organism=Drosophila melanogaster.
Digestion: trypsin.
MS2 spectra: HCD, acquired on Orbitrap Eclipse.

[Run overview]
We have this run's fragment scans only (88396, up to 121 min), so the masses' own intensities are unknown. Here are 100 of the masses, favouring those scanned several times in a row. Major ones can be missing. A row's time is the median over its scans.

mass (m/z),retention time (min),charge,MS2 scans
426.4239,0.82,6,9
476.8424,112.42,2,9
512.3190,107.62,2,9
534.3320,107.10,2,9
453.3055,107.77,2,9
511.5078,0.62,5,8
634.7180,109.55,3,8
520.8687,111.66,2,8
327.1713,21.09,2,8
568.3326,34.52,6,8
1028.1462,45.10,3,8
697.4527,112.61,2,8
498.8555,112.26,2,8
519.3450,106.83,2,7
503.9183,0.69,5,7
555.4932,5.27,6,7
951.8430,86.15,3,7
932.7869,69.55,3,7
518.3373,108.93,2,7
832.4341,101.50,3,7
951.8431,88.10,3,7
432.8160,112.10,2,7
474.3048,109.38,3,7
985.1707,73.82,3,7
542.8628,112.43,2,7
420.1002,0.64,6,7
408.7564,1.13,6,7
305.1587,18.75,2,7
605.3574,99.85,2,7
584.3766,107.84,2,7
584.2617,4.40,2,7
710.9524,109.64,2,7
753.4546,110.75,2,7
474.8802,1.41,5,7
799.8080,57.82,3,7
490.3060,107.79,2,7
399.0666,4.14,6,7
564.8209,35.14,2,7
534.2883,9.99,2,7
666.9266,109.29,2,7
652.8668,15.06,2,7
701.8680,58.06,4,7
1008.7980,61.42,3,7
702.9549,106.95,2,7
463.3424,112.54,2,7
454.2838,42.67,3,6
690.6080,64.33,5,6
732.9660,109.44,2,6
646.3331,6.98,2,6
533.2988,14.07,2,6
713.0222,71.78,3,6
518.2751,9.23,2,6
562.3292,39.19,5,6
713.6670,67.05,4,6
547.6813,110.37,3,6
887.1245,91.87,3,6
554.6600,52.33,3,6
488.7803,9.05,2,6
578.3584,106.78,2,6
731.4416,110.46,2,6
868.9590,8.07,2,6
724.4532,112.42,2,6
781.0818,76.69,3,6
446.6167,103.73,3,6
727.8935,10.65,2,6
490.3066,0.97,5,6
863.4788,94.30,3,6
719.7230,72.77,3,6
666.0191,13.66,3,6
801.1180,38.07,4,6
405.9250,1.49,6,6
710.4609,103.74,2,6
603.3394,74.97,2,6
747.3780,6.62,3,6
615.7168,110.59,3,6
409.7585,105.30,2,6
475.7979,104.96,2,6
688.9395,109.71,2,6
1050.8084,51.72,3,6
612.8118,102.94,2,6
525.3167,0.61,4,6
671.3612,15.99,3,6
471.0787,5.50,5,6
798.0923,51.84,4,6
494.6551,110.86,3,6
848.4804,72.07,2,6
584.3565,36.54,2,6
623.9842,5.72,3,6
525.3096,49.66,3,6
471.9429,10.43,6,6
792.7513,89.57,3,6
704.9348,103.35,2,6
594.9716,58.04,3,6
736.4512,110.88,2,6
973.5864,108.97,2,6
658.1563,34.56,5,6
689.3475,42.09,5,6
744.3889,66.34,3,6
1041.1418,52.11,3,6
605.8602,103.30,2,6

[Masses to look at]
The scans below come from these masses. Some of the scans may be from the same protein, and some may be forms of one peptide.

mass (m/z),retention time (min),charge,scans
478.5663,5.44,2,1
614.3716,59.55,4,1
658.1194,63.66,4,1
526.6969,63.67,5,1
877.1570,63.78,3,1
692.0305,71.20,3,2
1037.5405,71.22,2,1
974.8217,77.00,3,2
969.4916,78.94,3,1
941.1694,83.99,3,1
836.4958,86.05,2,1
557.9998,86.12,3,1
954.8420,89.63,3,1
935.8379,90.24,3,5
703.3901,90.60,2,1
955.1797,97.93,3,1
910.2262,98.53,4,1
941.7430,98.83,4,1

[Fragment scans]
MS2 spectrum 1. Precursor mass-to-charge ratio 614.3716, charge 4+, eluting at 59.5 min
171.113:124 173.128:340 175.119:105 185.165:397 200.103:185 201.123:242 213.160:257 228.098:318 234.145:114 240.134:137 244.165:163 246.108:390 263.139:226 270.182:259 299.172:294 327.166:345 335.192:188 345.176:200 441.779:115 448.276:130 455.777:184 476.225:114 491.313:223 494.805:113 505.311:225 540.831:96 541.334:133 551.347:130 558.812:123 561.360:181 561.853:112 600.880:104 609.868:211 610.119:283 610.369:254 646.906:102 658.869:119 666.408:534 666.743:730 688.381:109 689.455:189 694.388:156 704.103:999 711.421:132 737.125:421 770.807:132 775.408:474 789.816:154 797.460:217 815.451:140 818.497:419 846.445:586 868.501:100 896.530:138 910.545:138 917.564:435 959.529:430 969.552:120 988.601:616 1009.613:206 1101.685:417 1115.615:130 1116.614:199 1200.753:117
First choice: SGTVIGIRGKDAVVLAVEKIITSK [0.99]
Peak assignments: 704.103 is y(20)(3+), 666.743 is y(19)(3+) M+1, 988.601 is y(9), 666.408 is y(19)(3+), 917.564 is y(8), 737.125 is y(21)(3+), 818.497 is y(7), 1101.685 is y(10), 185.165 is int(VI-CO), 246.108 is b(3), 327.166 is b(4)-H2O, 173.128 is int(TV-CO), 228.098 is b(3)-H2O, 610.119 is precursor-NH3(4+), 270.182 is int(VIG), 213.160 is int(VI), 610.369 is precursor-NH3(4+) M+1, 201.123 is int(TV), 609.868 is precursor-H2O(4+), 345.176 is b(4), 689.455 is y(6), 335.192 is y(3), 561.360 is y(5), 789.816 is y(23)(3+), 770.807 is y(22)(3+), 551.347 is y(10)(2+), 448.276 is y(4), 171.113 is int(IG), 1200.753 is y(11), 234.145 is y(2), 494.805 is y(9)(2+), 600.880 is y(11)(2+)

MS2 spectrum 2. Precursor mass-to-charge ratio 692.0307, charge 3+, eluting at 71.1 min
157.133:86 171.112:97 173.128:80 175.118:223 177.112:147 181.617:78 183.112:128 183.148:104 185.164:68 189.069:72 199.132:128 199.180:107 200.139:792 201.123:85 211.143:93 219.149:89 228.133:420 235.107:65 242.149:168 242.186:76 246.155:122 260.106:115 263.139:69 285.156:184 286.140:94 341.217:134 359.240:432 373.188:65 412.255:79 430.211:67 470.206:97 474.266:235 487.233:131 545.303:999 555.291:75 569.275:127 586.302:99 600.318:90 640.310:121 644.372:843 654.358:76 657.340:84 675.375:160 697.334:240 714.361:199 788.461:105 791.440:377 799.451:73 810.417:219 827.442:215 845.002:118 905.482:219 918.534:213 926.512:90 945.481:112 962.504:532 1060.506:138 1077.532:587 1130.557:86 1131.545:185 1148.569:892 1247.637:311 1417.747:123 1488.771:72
First choice: NIGMAVAGLVADGNFVADIAR [0.99]
Peak assignments: 545.303 is y(5), 1148.569 is y(11), 644.372 is y(6), 200.139 is a(2), 1077.532 is y(10), 962.504 is y(9), 359.240 is y(3), 228.133 is b(2), 791.440 is y(7), 1247.637 is y(12), 697.334 is b(8)-NH3, 474.266 is y(4), 175.118 is y(1), 905.482 is y(8), 810.417 is b(9)-NH3, 827.442 is b(9), 714.361 is b(8), 1131.545 is y(11)-NH3, 285.156 is b(3), 242.149 is int(AVA), 1060.506 is y(10)-NH3, 341.217 is int(VAGL), 487.233 is b(5), 569.275 is b(6)-NH3, 1417.747 is y(14), 246.155 is y(2), 640.310 is b(7)-NH3, 260.106 is int(GMA), 945.481 is y(9)-NH3, 586.302 is b(6), 171.112 is int(IG), 470.206 is b(5)-NH3, 286.140 is int(VAD), 926.512 is b(10), 1130.557 is y(11)-H2O, 657.340 is b(7), 799.451 is a(9), 189.069 is int(GM), 1488.771 is y(15), 373.188 is int(IGMA)

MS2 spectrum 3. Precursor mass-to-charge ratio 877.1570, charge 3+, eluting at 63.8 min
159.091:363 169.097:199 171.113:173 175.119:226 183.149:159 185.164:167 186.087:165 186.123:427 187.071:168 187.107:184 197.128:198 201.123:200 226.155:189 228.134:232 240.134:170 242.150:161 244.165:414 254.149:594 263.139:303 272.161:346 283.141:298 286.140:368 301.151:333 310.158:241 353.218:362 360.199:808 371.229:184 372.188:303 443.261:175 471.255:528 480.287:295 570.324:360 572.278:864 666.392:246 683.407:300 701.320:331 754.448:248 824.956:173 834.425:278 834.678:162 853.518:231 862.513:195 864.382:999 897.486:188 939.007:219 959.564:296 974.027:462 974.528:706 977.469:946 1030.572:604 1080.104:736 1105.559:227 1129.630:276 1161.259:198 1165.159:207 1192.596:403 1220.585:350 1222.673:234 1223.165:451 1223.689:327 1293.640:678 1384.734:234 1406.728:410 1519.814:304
First choice: GKDAVVLAVEKIITSKLYEPDAGGR [0.99]
Peak assignments: 864.382 is y(8), 977.469 is y(9), 572.278 is y(6), 360.199 is y(4), 1080.104 is y(20)(2+), 974.528 is y(18)(2+) M+1, 1293.640 is y(12), 1030.572 is y(19)(2+), 471.255 is b(5), 974.027 is y(18)(2+), 1223.165 is y(23)(2+) M+1, 186.123 is b(2), 1406.728 is y(13), 1192.596 is y(11), 286.140 is int(DAV), 353.218 is int(EKI-H2O), 570.324 is b(6), 301.151 is b(3), 701.320 is y(7), 1519.814 is y(14), 372.188 is b(4), 683.407 is b(7), 283.141 is b(3)-H2O, 1129.630 is y(21)(2+), 754.448 is b(8), 1222.673 is y(23)(2+), 853.518 is b(9), 1105.559 is y(10), 175.119 is y(1), 1165.159 is y(22)(2+), 169.097 is b(2)-NH3, 371.229 is int(EKI), 443.261 is a(5), 171.113 is int(AV), 187.071 is int(DA), 186.087 is int(AGG)

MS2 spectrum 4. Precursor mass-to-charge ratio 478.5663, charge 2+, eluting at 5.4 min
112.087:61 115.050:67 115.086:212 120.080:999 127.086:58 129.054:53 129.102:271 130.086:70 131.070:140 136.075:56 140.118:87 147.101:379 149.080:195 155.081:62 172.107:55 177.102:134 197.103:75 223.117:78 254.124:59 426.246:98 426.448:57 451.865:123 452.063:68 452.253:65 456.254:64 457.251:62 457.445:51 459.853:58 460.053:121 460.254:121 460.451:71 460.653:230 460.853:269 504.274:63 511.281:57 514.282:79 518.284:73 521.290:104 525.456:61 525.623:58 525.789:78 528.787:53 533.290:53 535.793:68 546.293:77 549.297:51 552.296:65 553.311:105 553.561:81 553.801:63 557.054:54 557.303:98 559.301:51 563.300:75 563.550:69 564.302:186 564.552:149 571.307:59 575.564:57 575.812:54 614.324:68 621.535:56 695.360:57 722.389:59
First choice: unknown

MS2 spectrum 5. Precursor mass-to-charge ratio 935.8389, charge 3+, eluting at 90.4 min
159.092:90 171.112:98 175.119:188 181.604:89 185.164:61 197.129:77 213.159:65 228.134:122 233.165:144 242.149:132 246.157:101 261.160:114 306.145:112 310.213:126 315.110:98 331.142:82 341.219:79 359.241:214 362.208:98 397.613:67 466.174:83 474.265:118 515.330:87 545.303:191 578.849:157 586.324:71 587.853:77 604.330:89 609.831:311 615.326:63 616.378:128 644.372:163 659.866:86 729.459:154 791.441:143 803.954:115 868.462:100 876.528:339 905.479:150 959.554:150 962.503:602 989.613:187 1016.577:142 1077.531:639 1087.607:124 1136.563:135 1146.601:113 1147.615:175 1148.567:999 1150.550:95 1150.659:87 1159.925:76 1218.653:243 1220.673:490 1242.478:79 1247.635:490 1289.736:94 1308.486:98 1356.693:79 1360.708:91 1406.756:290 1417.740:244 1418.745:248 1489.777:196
Compared with scan 2, this peptide measures about 731.42 Da heavier. The peaks in common include that scan's y(6), y(7), y(8), y(9), y(10), y(11), y(12) and y(14). Moved by the same mass: that scan's b(2) to 959.554 (b(8) here), b(3) to 1016.577 (b(9) here), b(5) to 1218.653 (b(11) here).
First choice: IFTIEKNIGMAVAGLVADGNFVADIAR [0.99]
Peak assignments: 1148.567 is y(11), 1077.531 is y(10), 962.503 is y(9), 1247.635 is y(12), 609.831 is b(11)(2+), 1418.745 is y(14) M+1, 1417.740 is y(14), 1218.653 is b(11), 359.241 is y(3), 545.303 is y(5), 175.119 is y(1), 1147.615 is b(10), 644.372 is y(6), 905.479 is y(8), 959.554 is b(8), 233.165 is a(2), 791.441 is y(7), 1016.577 is b(9), 242.149 is int(AVA), 228.134 is int(NI), 474.265 is y(4), 261.160 is b(2), 246.157 is y(2), 362.208 is b(3), 171.112 is int(IG), 1360.708 is y(13), 604.330 is b(5), 341.219 is int(VAGL), 586.324 is b(5)-H2O, 213.159 is int(LV), 185.164 is int(LV-CO)
Likely also present: TGFC(+57.02)WAC(+57.02)IFLTGGLLR, charge 2, m/z 936.47; its peaks: 306.145 is b(3), 466.174 is b(4), 515.330 is y(5), 616.378 is y(6), 729.459 is y(7), 876.528 is y(8), 989.613 is y(9), 1220.673 is y(11), 1406.756 is y(12)

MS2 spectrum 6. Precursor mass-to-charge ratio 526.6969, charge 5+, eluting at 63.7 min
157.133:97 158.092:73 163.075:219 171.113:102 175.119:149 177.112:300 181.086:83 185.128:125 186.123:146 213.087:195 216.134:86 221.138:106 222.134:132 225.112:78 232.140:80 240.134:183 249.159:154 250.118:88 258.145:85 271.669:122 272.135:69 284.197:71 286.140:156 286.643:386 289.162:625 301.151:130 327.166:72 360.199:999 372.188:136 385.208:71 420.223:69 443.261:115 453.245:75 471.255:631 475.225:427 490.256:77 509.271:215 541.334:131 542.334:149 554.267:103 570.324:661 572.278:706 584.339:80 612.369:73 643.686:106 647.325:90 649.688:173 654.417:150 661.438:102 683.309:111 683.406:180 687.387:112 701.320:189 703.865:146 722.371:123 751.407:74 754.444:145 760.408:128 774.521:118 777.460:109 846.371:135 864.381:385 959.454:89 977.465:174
Same neutral mass as scan 3, at another charge and at about the same time. Recurring here: scan 3's b(7), b(8), y(1), y(4), y(6), y(7), y(8) and y(9).
First choice: GKDAVVLAVEKIITSKLYEPDAGGR [0.99]
Peak assignments: 360.199 is y(4), 572.278 is y(6), 570.324 is b(6), 471.255 is b(5), 289.162 is y(3), 475.225 is y(5), 286.643 is y(6)(2+), 864.381 is y(8), 213.087 is int(PD), 701.320 is y(7), 240.134 is int(EK-H2O), 683.406 is b(7), 977.465 is y(9), 649.688 is y(18)(3+), 286.140 is int(DAV), 175.119 is y(1), 703.865 is y(13)(2+), 186.123 is b(2), 754.444 is b(8), 372.188 is b(4), 846.371 is y(8)-H2O, 301.151 is b(3), 760.408 is y(14)(2+), 185.128 is int(LA), 443.261 is a(5), 687.387 is y(19)(3+), 683.309 is y(7)-H2O, 554.267 is y(6)-H2O, 171.113 is int(AV), 157.133 is int(LA-CO), 647.325 is y(12)(2+), 959.454 is y(9)-H2O, 216.134 is int(SK), 258.145 is int(EK), 232.140 is y(2), 453.245 is b(5)-H2O, 751.407 is y(14)-H2O(2+), 158.092 is y(1)-NH3, 612.369 is b(12)(2+), 284.197 is int(VLA), 385.208 is int(DAVV), 272.135 is y(3)-NH3

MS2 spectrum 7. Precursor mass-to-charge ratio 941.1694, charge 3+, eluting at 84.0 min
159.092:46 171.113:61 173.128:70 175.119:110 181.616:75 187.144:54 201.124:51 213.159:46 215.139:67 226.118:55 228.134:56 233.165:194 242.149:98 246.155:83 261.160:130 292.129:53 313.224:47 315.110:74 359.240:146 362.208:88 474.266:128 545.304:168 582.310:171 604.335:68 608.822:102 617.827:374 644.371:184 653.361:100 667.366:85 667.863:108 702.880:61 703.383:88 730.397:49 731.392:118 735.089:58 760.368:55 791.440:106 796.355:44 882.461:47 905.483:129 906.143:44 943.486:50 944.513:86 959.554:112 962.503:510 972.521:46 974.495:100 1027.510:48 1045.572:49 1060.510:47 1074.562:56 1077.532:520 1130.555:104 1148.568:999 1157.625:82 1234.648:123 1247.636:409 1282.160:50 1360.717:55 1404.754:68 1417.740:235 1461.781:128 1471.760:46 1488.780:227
Against scan 5, the neutral mass is about 15.99 Da heavier. Shared peaks include scan 5's y(7), y(8), y(9), y(10), y(11), y(12), y(13) and y(14). Moved by the same mass, divided by the ion's charge: scan 5's b(11) to 1234.648, b(11)(2+) to 617.827.
First choice: IFTIEKNIGM(+15.99)AVAGLVADGNFVADIAR [0.99]
Peak assignments: 1148.568 is y(11), 1077.532 is y(10), 962.503 is y(9), 1247.636 is y(12), 617.827 is b(11)(2+), 1417.740 is y(14), 1488.780 is y(15), 233.165 is a(2), 644.371 is y(6), 582.310 is b(10)(2+), 545.304 is y(5), 359.240 is y(3), 261.160 is b(2), 905.483 is y(8), 1461.781 is b(14), 474.266 is y(4), 1234.648 is b(11), 731.392 is b(14)(2+), 959.554 is b(8), 175.119 is y(1), 667.863 is b(12)(2+) M+1, 791.440 is y(7), 1130.555 is y(11)-H2O, 608.822 is b(11)-H2O(2+), 242.149 is int(AVA), 362.208 is b(3), 703.383 is b(13)(2+) M+1, 667.366 is b(12)(2+), 246.155 is y(2), 604.335 is b(5), 1404.754 is b(13), 215.139 is int(TI), 702.880 is b(13)(2+), 171.113 is int(IG), 228.134 is int(NI), 1360.717 is y(13), 187.144 is int(TI-CO), 1060.510 is y(10)-NH3, 213.159 is int(LV), 1471.760 is y(15)-NH3

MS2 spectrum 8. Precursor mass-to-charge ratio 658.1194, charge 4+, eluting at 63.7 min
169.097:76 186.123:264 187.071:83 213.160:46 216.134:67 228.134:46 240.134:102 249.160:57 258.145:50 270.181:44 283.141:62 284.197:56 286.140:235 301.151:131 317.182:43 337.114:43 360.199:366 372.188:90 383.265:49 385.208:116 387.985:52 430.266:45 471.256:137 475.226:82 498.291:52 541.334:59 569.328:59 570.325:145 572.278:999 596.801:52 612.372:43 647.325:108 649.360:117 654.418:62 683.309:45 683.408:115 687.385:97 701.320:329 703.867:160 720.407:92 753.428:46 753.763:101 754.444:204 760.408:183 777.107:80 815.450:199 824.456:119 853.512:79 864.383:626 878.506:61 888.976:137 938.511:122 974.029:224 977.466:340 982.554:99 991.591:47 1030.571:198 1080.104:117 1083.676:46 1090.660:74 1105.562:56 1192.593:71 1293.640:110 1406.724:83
The same neutral mass as scan 6, at another charge and at about the same time. Shared peaks include that scan's y(6), y(7), y(8), y(9), y(12)(2+), y(13)(2+), y(14)(2+) and y(19)(3+).
First choice: GKDAVVLAVEKIITSKLYEPDAGGR [0.99]
Peak assignments: 572.278 is y(6), 864.383 is y(8), 360.199 is y(4), 977.466 is y(9), 701.320 is y(7), 186.123 is b(2), 286.140 is int(DAV), 974.029 is y(18)(2+), 754.444 is b(8), 815.450 is y(23)(3+), 1030.571 is y(19)(2+), 760.408 is y(14)(2+), 703.867 is y(13)(2+), 570.325 is b(6), 888.976 is y(16)(2+), 471.256 is b(5), 301.151 is b(3), 938.511 is y(17)(2+), 824.456 is y(15)(2+), 1080.104 is y(20)(2+), 385.208 is int(DAVV), 683.408 is b(7), 1293.640 is y(12), 647.325 is y(12)(2+), 240.134 is int(EK-H2O), 753.763 is y(21)(3+) M+1, 982.554 is b(10), 687.385 is y(19)(3+), 720.407 is y(20)(3+), 372.188 is b(4), 187.071 is int(DA), 1406.724 is y(13), 475.226 is y(5), 777.107 is y(22)(3+), 853.512 is b(9), 169.097 is b(2)-NH3, 1192.593 is y(11), 216.134 is int(SK), 283.141 is b(3)-H2O, 284.197 is int(VLA), 1105.562 is y(10), 596.801 is y(11)(2+), 258.145 is int(EK), 383.265 is int(AVVL), 213.160 is int(VL), 753.428 is y(21)(3+), 683.309 is y(7)-H2O, 430.266 is int(ITSK), 270.181 is int(AVV), 317.182 is int(TSK), 612.372 is b(12)(2+)

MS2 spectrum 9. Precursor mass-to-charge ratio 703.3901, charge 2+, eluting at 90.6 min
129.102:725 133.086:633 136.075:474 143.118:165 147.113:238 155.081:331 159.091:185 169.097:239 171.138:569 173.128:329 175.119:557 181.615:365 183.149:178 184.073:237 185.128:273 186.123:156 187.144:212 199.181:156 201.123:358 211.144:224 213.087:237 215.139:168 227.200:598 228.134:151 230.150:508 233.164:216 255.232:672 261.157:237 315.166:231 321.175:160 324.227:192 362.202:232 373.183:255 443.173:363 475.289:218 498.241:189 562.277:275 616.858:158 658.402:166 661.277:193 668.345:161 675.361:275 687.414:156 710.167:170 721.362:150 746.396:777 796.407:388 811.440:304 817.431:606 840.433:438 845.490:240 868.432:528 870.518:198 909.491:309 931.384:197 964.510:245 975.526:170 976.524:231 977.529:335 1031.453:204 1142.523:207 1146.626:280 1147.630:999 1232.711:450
First choice: none found

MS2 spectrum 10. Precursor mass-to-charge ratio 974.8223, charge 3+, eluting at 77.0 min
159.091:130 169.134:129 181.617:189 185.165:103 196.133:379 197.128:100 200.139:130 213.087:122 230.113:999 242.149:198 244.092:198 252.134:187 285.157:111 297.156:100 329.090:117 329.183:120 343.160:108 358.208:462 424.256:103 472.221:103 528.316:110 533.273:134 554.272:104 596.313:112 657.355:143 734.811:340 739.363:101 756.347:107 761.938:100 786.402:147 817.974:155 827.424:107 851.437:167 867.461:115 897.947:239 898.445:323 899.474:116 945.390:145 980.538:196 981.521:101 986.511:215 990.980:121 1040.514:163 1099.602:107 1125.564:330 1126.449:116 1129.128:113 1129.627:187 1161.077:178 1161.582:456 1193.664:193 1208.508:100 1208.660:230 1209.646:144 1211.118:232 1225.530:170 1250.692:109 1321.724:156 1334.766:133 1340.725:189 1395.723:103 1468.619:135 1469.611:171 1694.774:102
First choice: NIGM(+15.99)AVAGLVADGNFVADIARQEAANYR [0.90]
Peak assignments: 1161.582 is y(22)(2+) M+1, 1125.564 is y(21)(2+), 898.445 is y(16)(2+) M+1, 897.947 is y(16)(2+), 1161.077 is y(22)(2+), 1040.514 is y(19)(2+), 200.139 is a(2), 990.980 is y(18)(2+), 596.313 is y(10)(2+), 285.157 is b(3)

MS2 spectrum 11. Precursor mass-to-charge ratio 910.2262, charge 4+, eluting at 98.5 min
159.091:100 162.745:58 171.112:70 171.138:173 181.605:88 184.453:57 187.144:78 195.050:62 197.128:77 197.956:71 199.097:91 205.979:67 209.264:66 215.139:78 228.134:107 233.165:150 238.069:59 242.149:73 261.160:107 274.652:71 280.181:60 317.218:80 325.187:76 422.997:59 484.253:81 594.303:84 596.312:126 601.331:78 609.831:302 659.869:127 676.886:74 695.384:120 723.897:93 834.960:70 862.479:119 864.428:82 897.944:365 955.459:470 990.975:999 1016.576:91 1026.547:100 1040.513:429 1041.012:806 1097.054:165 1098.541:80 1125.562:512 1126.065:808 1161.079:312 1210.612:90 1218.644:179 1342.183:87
Relative to scan 5, the neutral mass is about 832.38 Da heavier. Recurring here: scan 5's b(2), b(9), b(11) and b(11)(2+).
First choice: IFTIEKNIGMAVAGLVADGNFVADIARQEAANYR [0.90]
Peak assignments: 990.975 is y(18)(2+), 1126.065 is y(21)(2+) M+1, 1041.012 is y(19)(2+) M+1, 1125.562 is y(21)(2+), 955.459 is y(17)(2+), 1040.513 is y(19)(2+), 897.944 is y(16)(2+), 1161.079 is y(22)(2+), 609.831 is b(11)(2+), 1218.644 is b(11), 1097.054 is y(20)(2+), 233.165 is a(2), 596.312 is y(10)(2+), 261.160 is b(2), 228.134 is int(NI), 1016.576 is b(9), 1210.612 is y(23)(2+), 594.303 is y(5), 187.144 is int(TI-CO), 215.139 is int(TI), 197.128 is int(TI-H2O), 242.149 is int(AVA), 171.112 is int(IG)

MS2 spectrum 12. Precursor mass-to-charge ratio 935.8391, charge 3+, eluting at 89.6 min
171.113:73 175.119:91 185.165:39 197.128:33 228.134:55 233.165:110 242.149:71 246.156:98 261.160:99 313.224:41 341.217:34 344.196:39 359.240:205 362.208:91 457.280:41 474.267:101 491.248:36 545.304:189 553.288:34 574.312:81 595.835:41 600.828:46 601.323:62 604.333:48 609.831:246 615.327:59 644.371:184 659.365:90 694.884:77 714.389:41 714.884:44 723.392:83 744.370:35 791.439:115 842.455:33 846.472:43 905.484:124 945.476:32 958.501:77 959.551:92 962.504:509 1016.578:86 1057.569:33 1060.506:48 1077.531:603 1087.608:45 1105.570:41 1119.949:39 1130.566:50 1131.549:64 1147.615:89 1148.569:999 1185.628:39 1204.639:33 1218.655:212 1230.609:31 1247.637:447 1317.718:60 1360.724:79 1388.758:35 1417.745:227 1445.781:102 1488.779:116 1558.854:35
The same precursor as scan 5. Recurring here: scan 5's y(7), y(8), y(9), y(10), y(11), y(12), y(13) and y(14).
First choice: IFTIEKNIGMAVAGLVADGNFVADIAR [0.99]
Peak assignments: 1148.569 is y(11), 1077.531 is y(10), 962.504 is y(9), 1247.637 is y(12), 609.831 is b(11)(2+), 1417.745 is y(14), 1218.655 is b(11), 359.240 is y(3), 545.304 is y(5), 644.371 is y(6), 905.484 is y(8), 1488.779 is y(15), 791.439 is y(7), 233.165 is a(2), 1445.781 is b(14), 474.267 is y(4), 261.160 is b(2), 246.156 is y(2), 959.551 is b(8), 175.119 is y(1), 362.208 is b(3), 659.365 is b(12)(2+), 1147.615 is b(10), 1016.578 is b(9), 723.392 is b(14)(2+), 574.312 is b(10)(2+), 1360.724 is y(13), 694.884 is b(13)(2+), 171.113 is int(IG), 242.149 is int(AVA), 1131.549 is y(11)-NH3, 601.323 is b(11)-NH3(2+), 1317.718 is b(12), 228.134 is int(NI), 1130.566 is y(11)-H2O, 604.333 is b(5), 1060.506 is y(10)-NH3, 600.828 is b(11)-H2O(2+), 714.884 is b(14)-NH3(2+), 846.472 is b(7), 714.389 is b(14)-H2O(2+), 457.280 is b(4)-H2O, 344.196 is b(3)-H2O, 491.248 is int(FTIE), 1558.854 is b(15), 1388.758 is b(13), 341.217 is int(VAGL), 945.476 is y(9)-NH3, 1230.609 is y(12)-NH3

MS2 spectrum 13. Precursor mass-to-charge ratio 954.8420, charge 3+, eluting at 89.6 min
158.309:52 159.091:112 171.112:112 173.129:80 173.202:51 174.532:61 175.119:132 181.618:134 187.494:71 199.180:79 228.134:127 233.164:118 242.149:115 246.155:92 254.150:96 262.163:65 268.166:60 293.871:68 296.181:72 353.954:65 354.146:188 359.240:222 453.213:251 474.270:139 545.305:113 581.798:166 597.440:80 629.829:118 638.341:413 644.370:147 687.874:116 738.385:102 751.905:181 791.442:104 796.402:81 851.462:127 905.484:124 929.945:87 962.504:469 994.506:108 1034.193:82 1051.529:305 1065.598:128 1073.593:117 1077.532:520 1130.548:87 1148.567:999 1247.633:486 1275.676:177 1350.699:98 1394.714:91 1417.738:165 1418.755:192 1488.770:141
Compared with scan 12, the neutral mass is about 57.01 Da heavier. Shared peaks include scan 12's y(7), y(8), y(9), y(10), y(11), y(12), y(14) and y(15). Shifted by that mass, divided by the ion's charge: scan 12's b(9) to 1073.593, b(11) to 1275.676, b(11)(2+) to 638.341, b(12)(2+) to 687.874, b(14)(2+) to 751.905.
First choice: (+57.02)-IFTIEKNIGMAVAGLVADGNFVADIAR [0.75]; alternatively IFTIEK(+57.02)NIGMAVAGLVADGNFVADIAR [0.05]
Too few site-determining ions to place the modification firmly.
Peak assignments for the first candidate: 1148.567 is y(11), 1077.532 is y(10), 1247.633 is y(12), 962.504 is y(9), 638.341 is b(11)(2+), 359.240 is y(3), 751.905 is b(14)(2+), 1275.676 is b(11), 1417.738 is y(14), 644.370 is y(6), 1488.770 is y(15), 474.270 is y(4), 175.119 is y(1), 228.134 is int(NI), 905.484 is y(8), 629.829 is b(11)-NH3(2+), 1073.593 is b(9), 687.874 is b(12)(2+), 242.149 is int(AVA), 545.305 is y(5), 171.112 is b(1), 791.442 is y(7), 246.155 is y(2), 1130.548 is y(11)-H2O

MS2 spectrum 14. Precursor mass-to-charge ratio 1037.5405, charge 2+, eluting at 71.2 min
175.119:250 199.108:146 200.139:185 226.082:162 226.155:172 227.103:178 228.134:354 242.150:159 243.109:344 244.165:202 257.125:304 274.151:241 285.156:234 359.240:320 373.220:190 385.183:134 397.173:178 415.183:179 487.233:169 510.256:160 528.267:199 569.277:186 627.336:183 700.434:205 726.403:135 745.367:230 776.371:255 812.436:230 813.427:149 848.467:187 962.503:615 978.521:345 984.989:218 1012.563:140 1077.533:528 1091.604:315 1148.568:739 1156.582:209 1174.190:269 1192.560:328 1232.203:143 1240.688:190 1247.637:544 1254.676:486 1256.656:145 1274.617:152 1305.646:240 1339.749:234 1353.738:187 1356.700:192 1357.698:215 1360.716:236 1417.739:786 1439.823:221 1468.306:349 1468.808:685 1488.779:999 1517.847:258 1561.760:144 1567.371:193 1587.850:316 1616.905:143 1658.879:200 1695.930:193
Same neutral mass as scan 2, at another charge and at about the same time. Shared peaks include scan 2's y(1), y(3), y(9), y(10), y(11), y(12), y(14) and y(15).
First choice: NIGMAVAGLVADGNFVADIAR [0.99]
Peak assignments: 1488.779 is y(15), 1417.739 is y(14), 1148.568 is y(11), 962.503 is y(9), 1247.637 is y(12), 1077.533 is y(10), 228.134 is b(2), 359.240 is y(3), 1587.850 is y(16), 175.119 is y(1), 1360.716 is y(13), 285.156 is b(3), 1658.879 is y(17), 569.277 is b(6)-NH3, 200.139 is a(2), 487.233 is b(5), 242.150 is int(AVA)
Likely also present: AANQPESTIVVVGTVTDDARLLVVPKLTVC(+57.02)ALHVTQTAR, charge 4, m/z 1036.57; its peaks: 257.125 is b(3), 385.183 is b(4), 812.436 is y(7), 1156.582 is y(10), 1356.700 is y(12)

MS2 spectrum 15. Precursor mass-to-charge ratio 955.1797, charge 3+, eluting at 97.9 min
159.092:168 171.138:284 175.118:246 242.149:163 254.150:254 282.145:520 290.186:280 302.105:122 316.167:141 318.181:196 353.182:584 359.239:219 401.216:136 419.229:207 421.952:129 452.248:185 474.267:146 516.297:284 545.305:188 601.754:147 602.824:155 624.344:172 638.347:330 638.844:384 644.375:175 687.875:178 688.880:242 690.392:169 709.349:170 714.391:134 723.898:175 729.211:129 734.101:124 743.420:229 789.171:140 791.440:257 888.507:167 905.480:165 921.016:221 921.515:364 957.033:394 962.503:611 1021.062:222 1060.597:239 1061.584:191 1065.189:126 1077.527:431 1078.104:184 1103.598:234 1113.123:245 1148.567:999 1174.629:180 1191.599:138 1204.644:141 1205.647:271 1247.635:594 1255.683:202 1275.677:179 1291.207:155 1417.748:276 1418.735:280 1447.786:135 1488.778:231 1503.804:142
Relative to scan 7, the neutral mass is about 42.03 Da heavier. Recurring here: scan 7's y(7), y(8), y(9), y(10), y(11), y(12), y(14) and y(15). Moved by the same mass, divided by the ion's charge: that scan's b(11)(2+) to 638.844, b(13)(2+) to 723.898, b(14) to 1503.804.
First choice: IFTIEK(+42.05)NIGM(+15.99)AVAGLVADGNFVADIAR [0.80]
Peak assignments: 1148.567 is y(11), 962.503 is y(9), 1247.635 is y(12), 1077.527 is y(10), 638.844 is b(11)(2+), 1417.748 is y(14), 1205.647 is b(10), 791.440 is y(7), 175.118 is y(1), 1488.778 is y(15), 359.239 is y(3), 318.181 is int(FVA), 545.305 is y(5), 644.375 is y(6), 723.898 is b(13)(2+), 888.507 is b(7), 905.480 is y(8), 242.149 is int(AVA), 474.267 is y(4), 1503.804 is b(14)

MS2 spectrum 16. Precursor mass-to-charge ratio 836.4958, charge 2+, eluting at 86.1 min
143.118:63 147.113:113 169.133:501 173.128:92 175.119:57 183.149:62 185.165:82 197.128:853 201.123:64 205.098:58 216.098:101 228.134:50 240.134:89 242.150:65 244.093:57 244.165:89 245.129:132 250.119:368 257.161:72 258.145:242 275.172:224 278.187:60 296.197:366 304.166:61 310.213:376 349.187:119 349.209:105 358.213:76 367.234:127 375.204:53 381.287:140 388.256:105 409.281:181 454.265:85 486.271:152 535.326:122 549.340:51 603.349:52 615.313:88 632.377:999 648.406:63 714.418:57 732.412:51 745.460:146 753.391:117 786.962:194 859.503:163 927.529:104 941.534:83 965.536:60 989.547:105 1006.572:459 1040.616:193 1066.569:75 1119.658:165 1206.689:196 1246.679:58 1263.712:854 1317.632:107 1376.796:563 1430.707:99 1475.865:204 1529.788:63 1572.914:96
First choice: VPVLGSLFNLPFIQK [0.99]
Peak assignments: 632.377 is y(5), 1263.712 is y(11), 197.128 is b(2), 1376.796 is y(12), 169.133 is a(2), 1006.572 is y(8), 310.213 is int(PVL), 296.197 is b(3), 258.145 is y(2)-NH3, 275.172 is y(2), 1475.865 is y(13), 1206.689 is y(10), 786.962 is y(14)(2+), 1040.616 is b(10), 409.281 is b(4), 1119.658 is y(9), 859.503 is y(7), 486.271 is int(PFIQ), 745.460 is y(6), 381.287 is a(4), 245.129 is int(PF), 367.234 is int(PVLG), 535.326 is y(4), 147.113 is y(1), 989.547 is y(8)-NH3, 388.256 is y(3), 927.529 is b(9), 1572.914 is y(14), 173.128 is int(SL-CO), 454.265 is int(PVLGS), 358.213 is int(LPF), 257.161 is y(2)-H2O, 242.150 is int(IQ), 201.123 is int(SL), 648.406 is b(7)-H2O, 278.187 is b(3)-H2O, 1246.679 is y(11)-NH3, 375.204 is int(LFN), 228.134 is int(NL)

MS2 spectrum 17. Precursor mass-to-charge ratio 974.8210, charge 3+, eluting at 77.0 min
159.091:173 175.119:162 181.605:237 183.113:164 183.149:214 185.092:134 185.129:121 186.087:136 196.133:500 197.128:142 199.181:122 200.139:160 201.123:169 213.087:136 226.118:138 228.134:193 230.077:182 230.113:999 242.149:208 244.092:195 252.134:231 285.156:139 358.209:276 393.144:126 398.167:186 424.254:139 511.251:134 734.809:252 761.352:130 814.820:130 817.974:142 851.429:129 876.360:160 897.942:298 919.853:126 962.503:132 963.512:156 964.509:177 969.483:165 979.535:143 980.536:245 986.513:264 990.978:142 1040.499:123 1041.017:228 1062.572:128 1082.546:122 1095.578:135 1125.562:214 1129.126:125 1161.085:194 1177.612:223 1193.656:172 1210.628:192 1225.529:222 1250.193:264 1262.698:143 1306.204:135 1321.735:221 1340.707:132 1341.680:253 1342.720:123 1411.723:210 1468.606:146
The same precursor as scan 10 and at about the same time. Shared peaks include that scan's b(3), y(16)(2+), y(18)(2+), y(19)(2+), y(21)(2+) and y(22)(2+).
First choice: NIGM(+15.99)AVAGLVADGNFVADIARQEAANYR [0.90]
Peak assignments: 897.942 is y(16)(2+), 1125.562 is y(21)(2+), 1161.085 is y(22)(2+), 228.134 is b(2), 1210.628 is y(23)(2+), 175.119 is y(1), 200.139 is a(2), 990.978 is y(18)(2+), 285.156 is b(3), 1040.499 is y(19)(2+)

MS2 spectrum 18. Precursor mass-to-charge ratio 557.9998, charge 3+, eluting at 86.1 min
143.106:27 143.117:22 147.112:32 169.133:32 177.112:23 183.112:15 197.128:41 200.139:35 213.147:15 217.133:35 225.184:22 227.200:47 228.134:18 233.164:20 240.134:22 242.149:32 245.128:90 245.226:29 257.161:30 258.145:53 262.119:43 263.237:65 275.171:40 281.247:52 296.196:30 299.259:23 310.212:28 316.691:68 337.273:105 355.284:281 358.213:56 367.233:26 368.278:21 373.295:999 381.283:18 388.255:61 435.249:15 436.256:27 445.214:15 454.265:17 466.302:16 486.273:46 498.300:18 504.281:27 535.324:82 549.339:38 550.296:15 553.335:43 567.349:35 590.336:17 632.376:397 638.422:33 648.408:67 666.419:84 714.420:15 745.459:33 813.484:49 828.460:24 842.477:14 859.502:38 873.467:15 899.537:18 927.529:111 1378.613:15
The same neutral mass as scan 16, in a different charge state and at about the same time. Shared peaks include scan 16's b(9), y(1), y(2), y(3), y(4), y(5), y(6) and y(7).
First choice: VPVLGSLFNLPFIQK [0.99]
Peak assignments: 632.376 is y(5), 927.529 is b(9), 666.419 is b(7), 535.324 is y(4), 316.691 is y(5)(2+), 648.408 is b(7)-H2O, 388.255 is y(3), 358.213 is int(LPF), 258.145 is y(2)-NH3, 813.484 is b(8), 486.273 is int(PFIQ), 553.335 is b(6), 197.128 is b(2), 275.171 is y(2), 859.502 is y(7), 567.349 is int(PVLGSL), 638.422 is a(7), 745.459 is y(6), 169.133 is a(2), 147.112 is y(1), 296.196 is b(3), 257.161 is y(2)-H2O, 310.212 is int(PVL), 367.233 is int(PVLG), 899.537 is a(9), 454.265 is int(PVLGS), 466.302 is b(5), 842.477 is y(7)-NH3

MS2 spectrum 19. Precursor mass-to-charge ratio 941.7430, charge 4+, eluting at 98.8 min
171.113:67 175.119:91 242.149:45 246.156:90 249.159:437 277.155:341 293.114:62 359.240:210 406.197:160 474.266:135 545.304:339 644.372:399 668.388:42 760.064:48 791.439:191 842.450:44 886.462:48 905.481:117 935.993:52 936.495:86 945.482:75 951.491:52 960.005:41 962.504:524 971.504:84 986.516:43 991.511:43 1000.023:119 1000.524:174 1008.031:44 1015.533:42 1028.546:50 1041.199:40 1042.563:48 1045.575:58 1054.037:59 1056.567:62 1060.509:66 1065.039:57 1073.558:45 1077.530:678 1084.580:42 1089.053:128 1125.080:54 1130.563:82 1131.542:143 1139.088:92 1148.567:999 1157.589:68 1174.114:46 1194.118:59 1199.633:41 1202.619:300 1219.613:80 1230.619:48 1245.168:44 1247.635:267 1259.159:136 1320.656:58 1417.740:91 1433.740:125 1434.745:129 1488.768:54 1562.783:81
Compared with scan 12, this peptide measures about 958.45 Da heavier. The peaks in common include scan 12's y(7), y(8), y(9), y(10), y(11), y(12), y(14) and y(15). Shifted by that mass, divided by the ion's charge: that scan's b(2) to 1219.613 (b(11) here), b(3) to 1320.656 (b(12) here), b(5) to 1562.783 (b(14) here), b(11)(2+) to 1089.053 (b(20)(2+) here), b(13)(2+) to 1174.114 (b(22)(2+) here).
First choice: LYEPDAGGRIFTIEKNIGMAVAGLVADGNFVADIAR [0.99]
Peak assignments: 1148.567 is y(11), 1077.530 is y(10), 962.504 is y(9), 249.159 is a(2), 644.372 is y(6), 277.155 is b(2), 545.304 is y(5), 1202.619 is b(23)(2+), 1247.635 is y(12), 359.240 is y(3), 791.439 is y(7), 406.197 is b(3), 1131.542 is y(11)-NH3, 1259.159 is b(24)(2+), 474.266 is y(4), 1434.745 is b(13) M+1, 1089.053 is b(20)(2+), 1433.740 is b(13), 905.481 is y(8), 175.119 is y(1), 1417.740 is y(14), 246.156 is y(2), 971.504 is y(20)-H2O(2+), 1130.563 is y(11)-H2O, 1562.783 is b(14), 1219.613 is b(11), 945.482 is y(9)-NH3, 1157.589 is y(23)-NH3(2+), 171.113 is int(IG), 1060.509 is y(10)-NH3, 293.114 is int(YE), 1320.656 is b(12), 1488.768 is y(15), 1230.619 is y(12)-NH3, 886.462 is y(18)-H2O(2+), 1174.114 is b(22)(2+), 242.149 is int(AVA)

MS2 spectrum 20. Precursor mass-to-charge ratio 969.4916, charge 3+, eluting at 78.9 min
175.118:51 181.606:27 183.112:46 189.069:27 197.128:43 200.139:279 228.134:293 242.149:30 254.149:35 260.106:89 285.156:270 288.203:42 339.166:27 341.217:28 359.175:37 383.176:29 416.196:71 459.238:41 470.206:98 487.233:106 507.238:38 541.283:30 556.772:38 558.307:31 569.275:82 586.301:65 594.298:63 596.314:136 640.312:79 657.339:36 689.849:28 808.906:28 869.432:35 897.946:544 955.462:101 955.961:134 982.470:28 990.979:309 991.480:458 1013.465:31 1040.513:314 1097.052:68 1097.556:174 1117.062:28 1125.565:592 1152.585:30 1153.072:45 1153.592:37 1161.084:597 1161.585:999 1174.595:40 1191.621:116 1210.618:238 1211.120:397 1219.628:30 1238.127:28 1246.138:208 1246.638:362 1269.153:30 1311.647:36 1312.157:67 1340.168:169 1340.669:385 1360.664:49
Relative to scan 17, this peptide measures about 15.99 Da lighter. Recurring here: scan 17's b(3), y(1), y(16)(2+), y(18)(2+), y(19)(2+), y(21)(2+), y(22)(2+) and y(23)(2+).
First choice: NIGMAVAGLVADGNFVADIARQEAANYR [0.99]
Peak assignments: 1161.585 is y(22)(2+) M+1, 1161.084 is y(22)(2+), 1125.565 is y(21)(2+), 897.946 is y(16)(2+), 991.480 is y(18)(2+) M+1, 1211.120 is y(23)(2+) M+1, 1340.669 is y(26)(2+) M+1, 1246.638 is y(24)(2+) M+1, 1040.513 is y(19)(2+), 990.979 is y(18)(2+), 228.134 is b(2), 200.139 is a(2), 285.156 is b(3), 1210.618 is y(23)(2+), 1246.138 is y(24)(2+), 1097.556 is y(20)(2+) M+1, 1340.168 is y(26)(2+), 596.314 is y(10)(2+), 955.961 is y(17)(2+) M+1, 1191.621 is y(10), 487.233 is b(5), 955.462 is y(17)(2+), 470.206 is b(5)-NH3, 260.106 is int(GMA), 569.275 is b(6)-NH3, 640.312 is b(7)-NH3, 416.196 is b(4), 1097.052 is y(20)(2+), 1312.157 is y(25)(2+) M+1, 586.301 is b(6), 594.298 is y(5), 175.118 is y(1), 1360.664 is y(12)-NH3, 459.238 is a(5), 1174.595 is y(10)-NH3, 359.175 is int(GMAV), 1311.647 is y(25)(2+), 657.339 is b(7), 869.432 is y(15)(2+), 558.307 is a(6), 242.149 is int(AVA), 982.470 is y(18)-NH3(2+), 341.217 is int(VAGL), 1117.062 is y(21)-NH3(2+), 189.069 is int(GM)

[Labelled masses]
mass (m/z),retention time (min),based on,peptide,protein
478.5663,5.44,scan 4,no label,-
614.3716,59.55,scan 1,SGTVIGIRGKDAVVLAVEKIITSK,Prosalpha7
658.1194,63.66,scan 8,GKDAVVLAVEKIITSKLYEPDAGGR,Prosalpha7
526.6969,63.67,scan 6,GKDAVVLAVEKIITSKLYEPDAGGR,Prosalpha7
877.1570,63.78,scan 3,GKDAVVLAVEKIITSKLYEPDAGGR,Prosalpha7
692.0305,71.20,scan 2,NIGMAVAGLVADGNFVADIAR,Prosalpha7
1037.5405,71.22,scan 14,NIGMAVAGLVADGNFVADIAR,Prosalpha7
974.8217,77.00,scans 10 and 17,NIGM(+15.99)AVAGLVADGNFVADIARQEAANYR,Prosalpha7
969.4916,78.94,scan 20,NIGMAVAGLVADGNFVADIARQEAANYR,Prosalpha7
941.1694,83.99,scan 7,IFTIEKNIGM(+15.99)AVAGLVADGNFVADIAR,Prosalpha7
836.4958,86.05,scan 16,VPVLGSLFNLPFIQK,"Uncharacterized protein, isoform B (Q59E43)"
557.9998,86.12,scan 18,VPVLGSLFNLPFIQK,"Uncharacterized protein, isoform B (Q59E43)"
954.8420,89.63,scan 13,(+57.02)-IFTIEKNIGMAVAGLVADGNFVADIAR (uncertain),"Prosalpha7, if the peptide is right"
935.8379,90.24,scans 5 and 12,IFTIEKNIGMAVAGLVADGNFVADIAR,Prosalpha7
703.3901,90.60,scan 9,no label,-
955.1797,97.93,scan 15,IFTIEK(+42.05)NIGM(+15.99)AVAGLVADGNFVADIAR (uncertain),"Prosalpha7, if the peptide is right"
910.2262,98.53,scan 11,IFTIEKNIGMAVAGLVADGNFVADIARQEAANYR,Prosalpha7
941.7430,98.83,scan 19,LYEPDAGGRIFTIEKNIGMAVAGLVADGNFVADIAR,Prosalpha7

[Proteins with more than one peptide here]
- Scans 1, 2, 3, 5, 6, 7, 8, 10, 11, 12, 14, 17, 19 and 20: 7 peptides of Proteasome subunit alpha type-3 (Prosalpha7, Q9V5C6). These scans cover residues 34-100 of its 253 residues. Scans 13 and 15 may belong here too.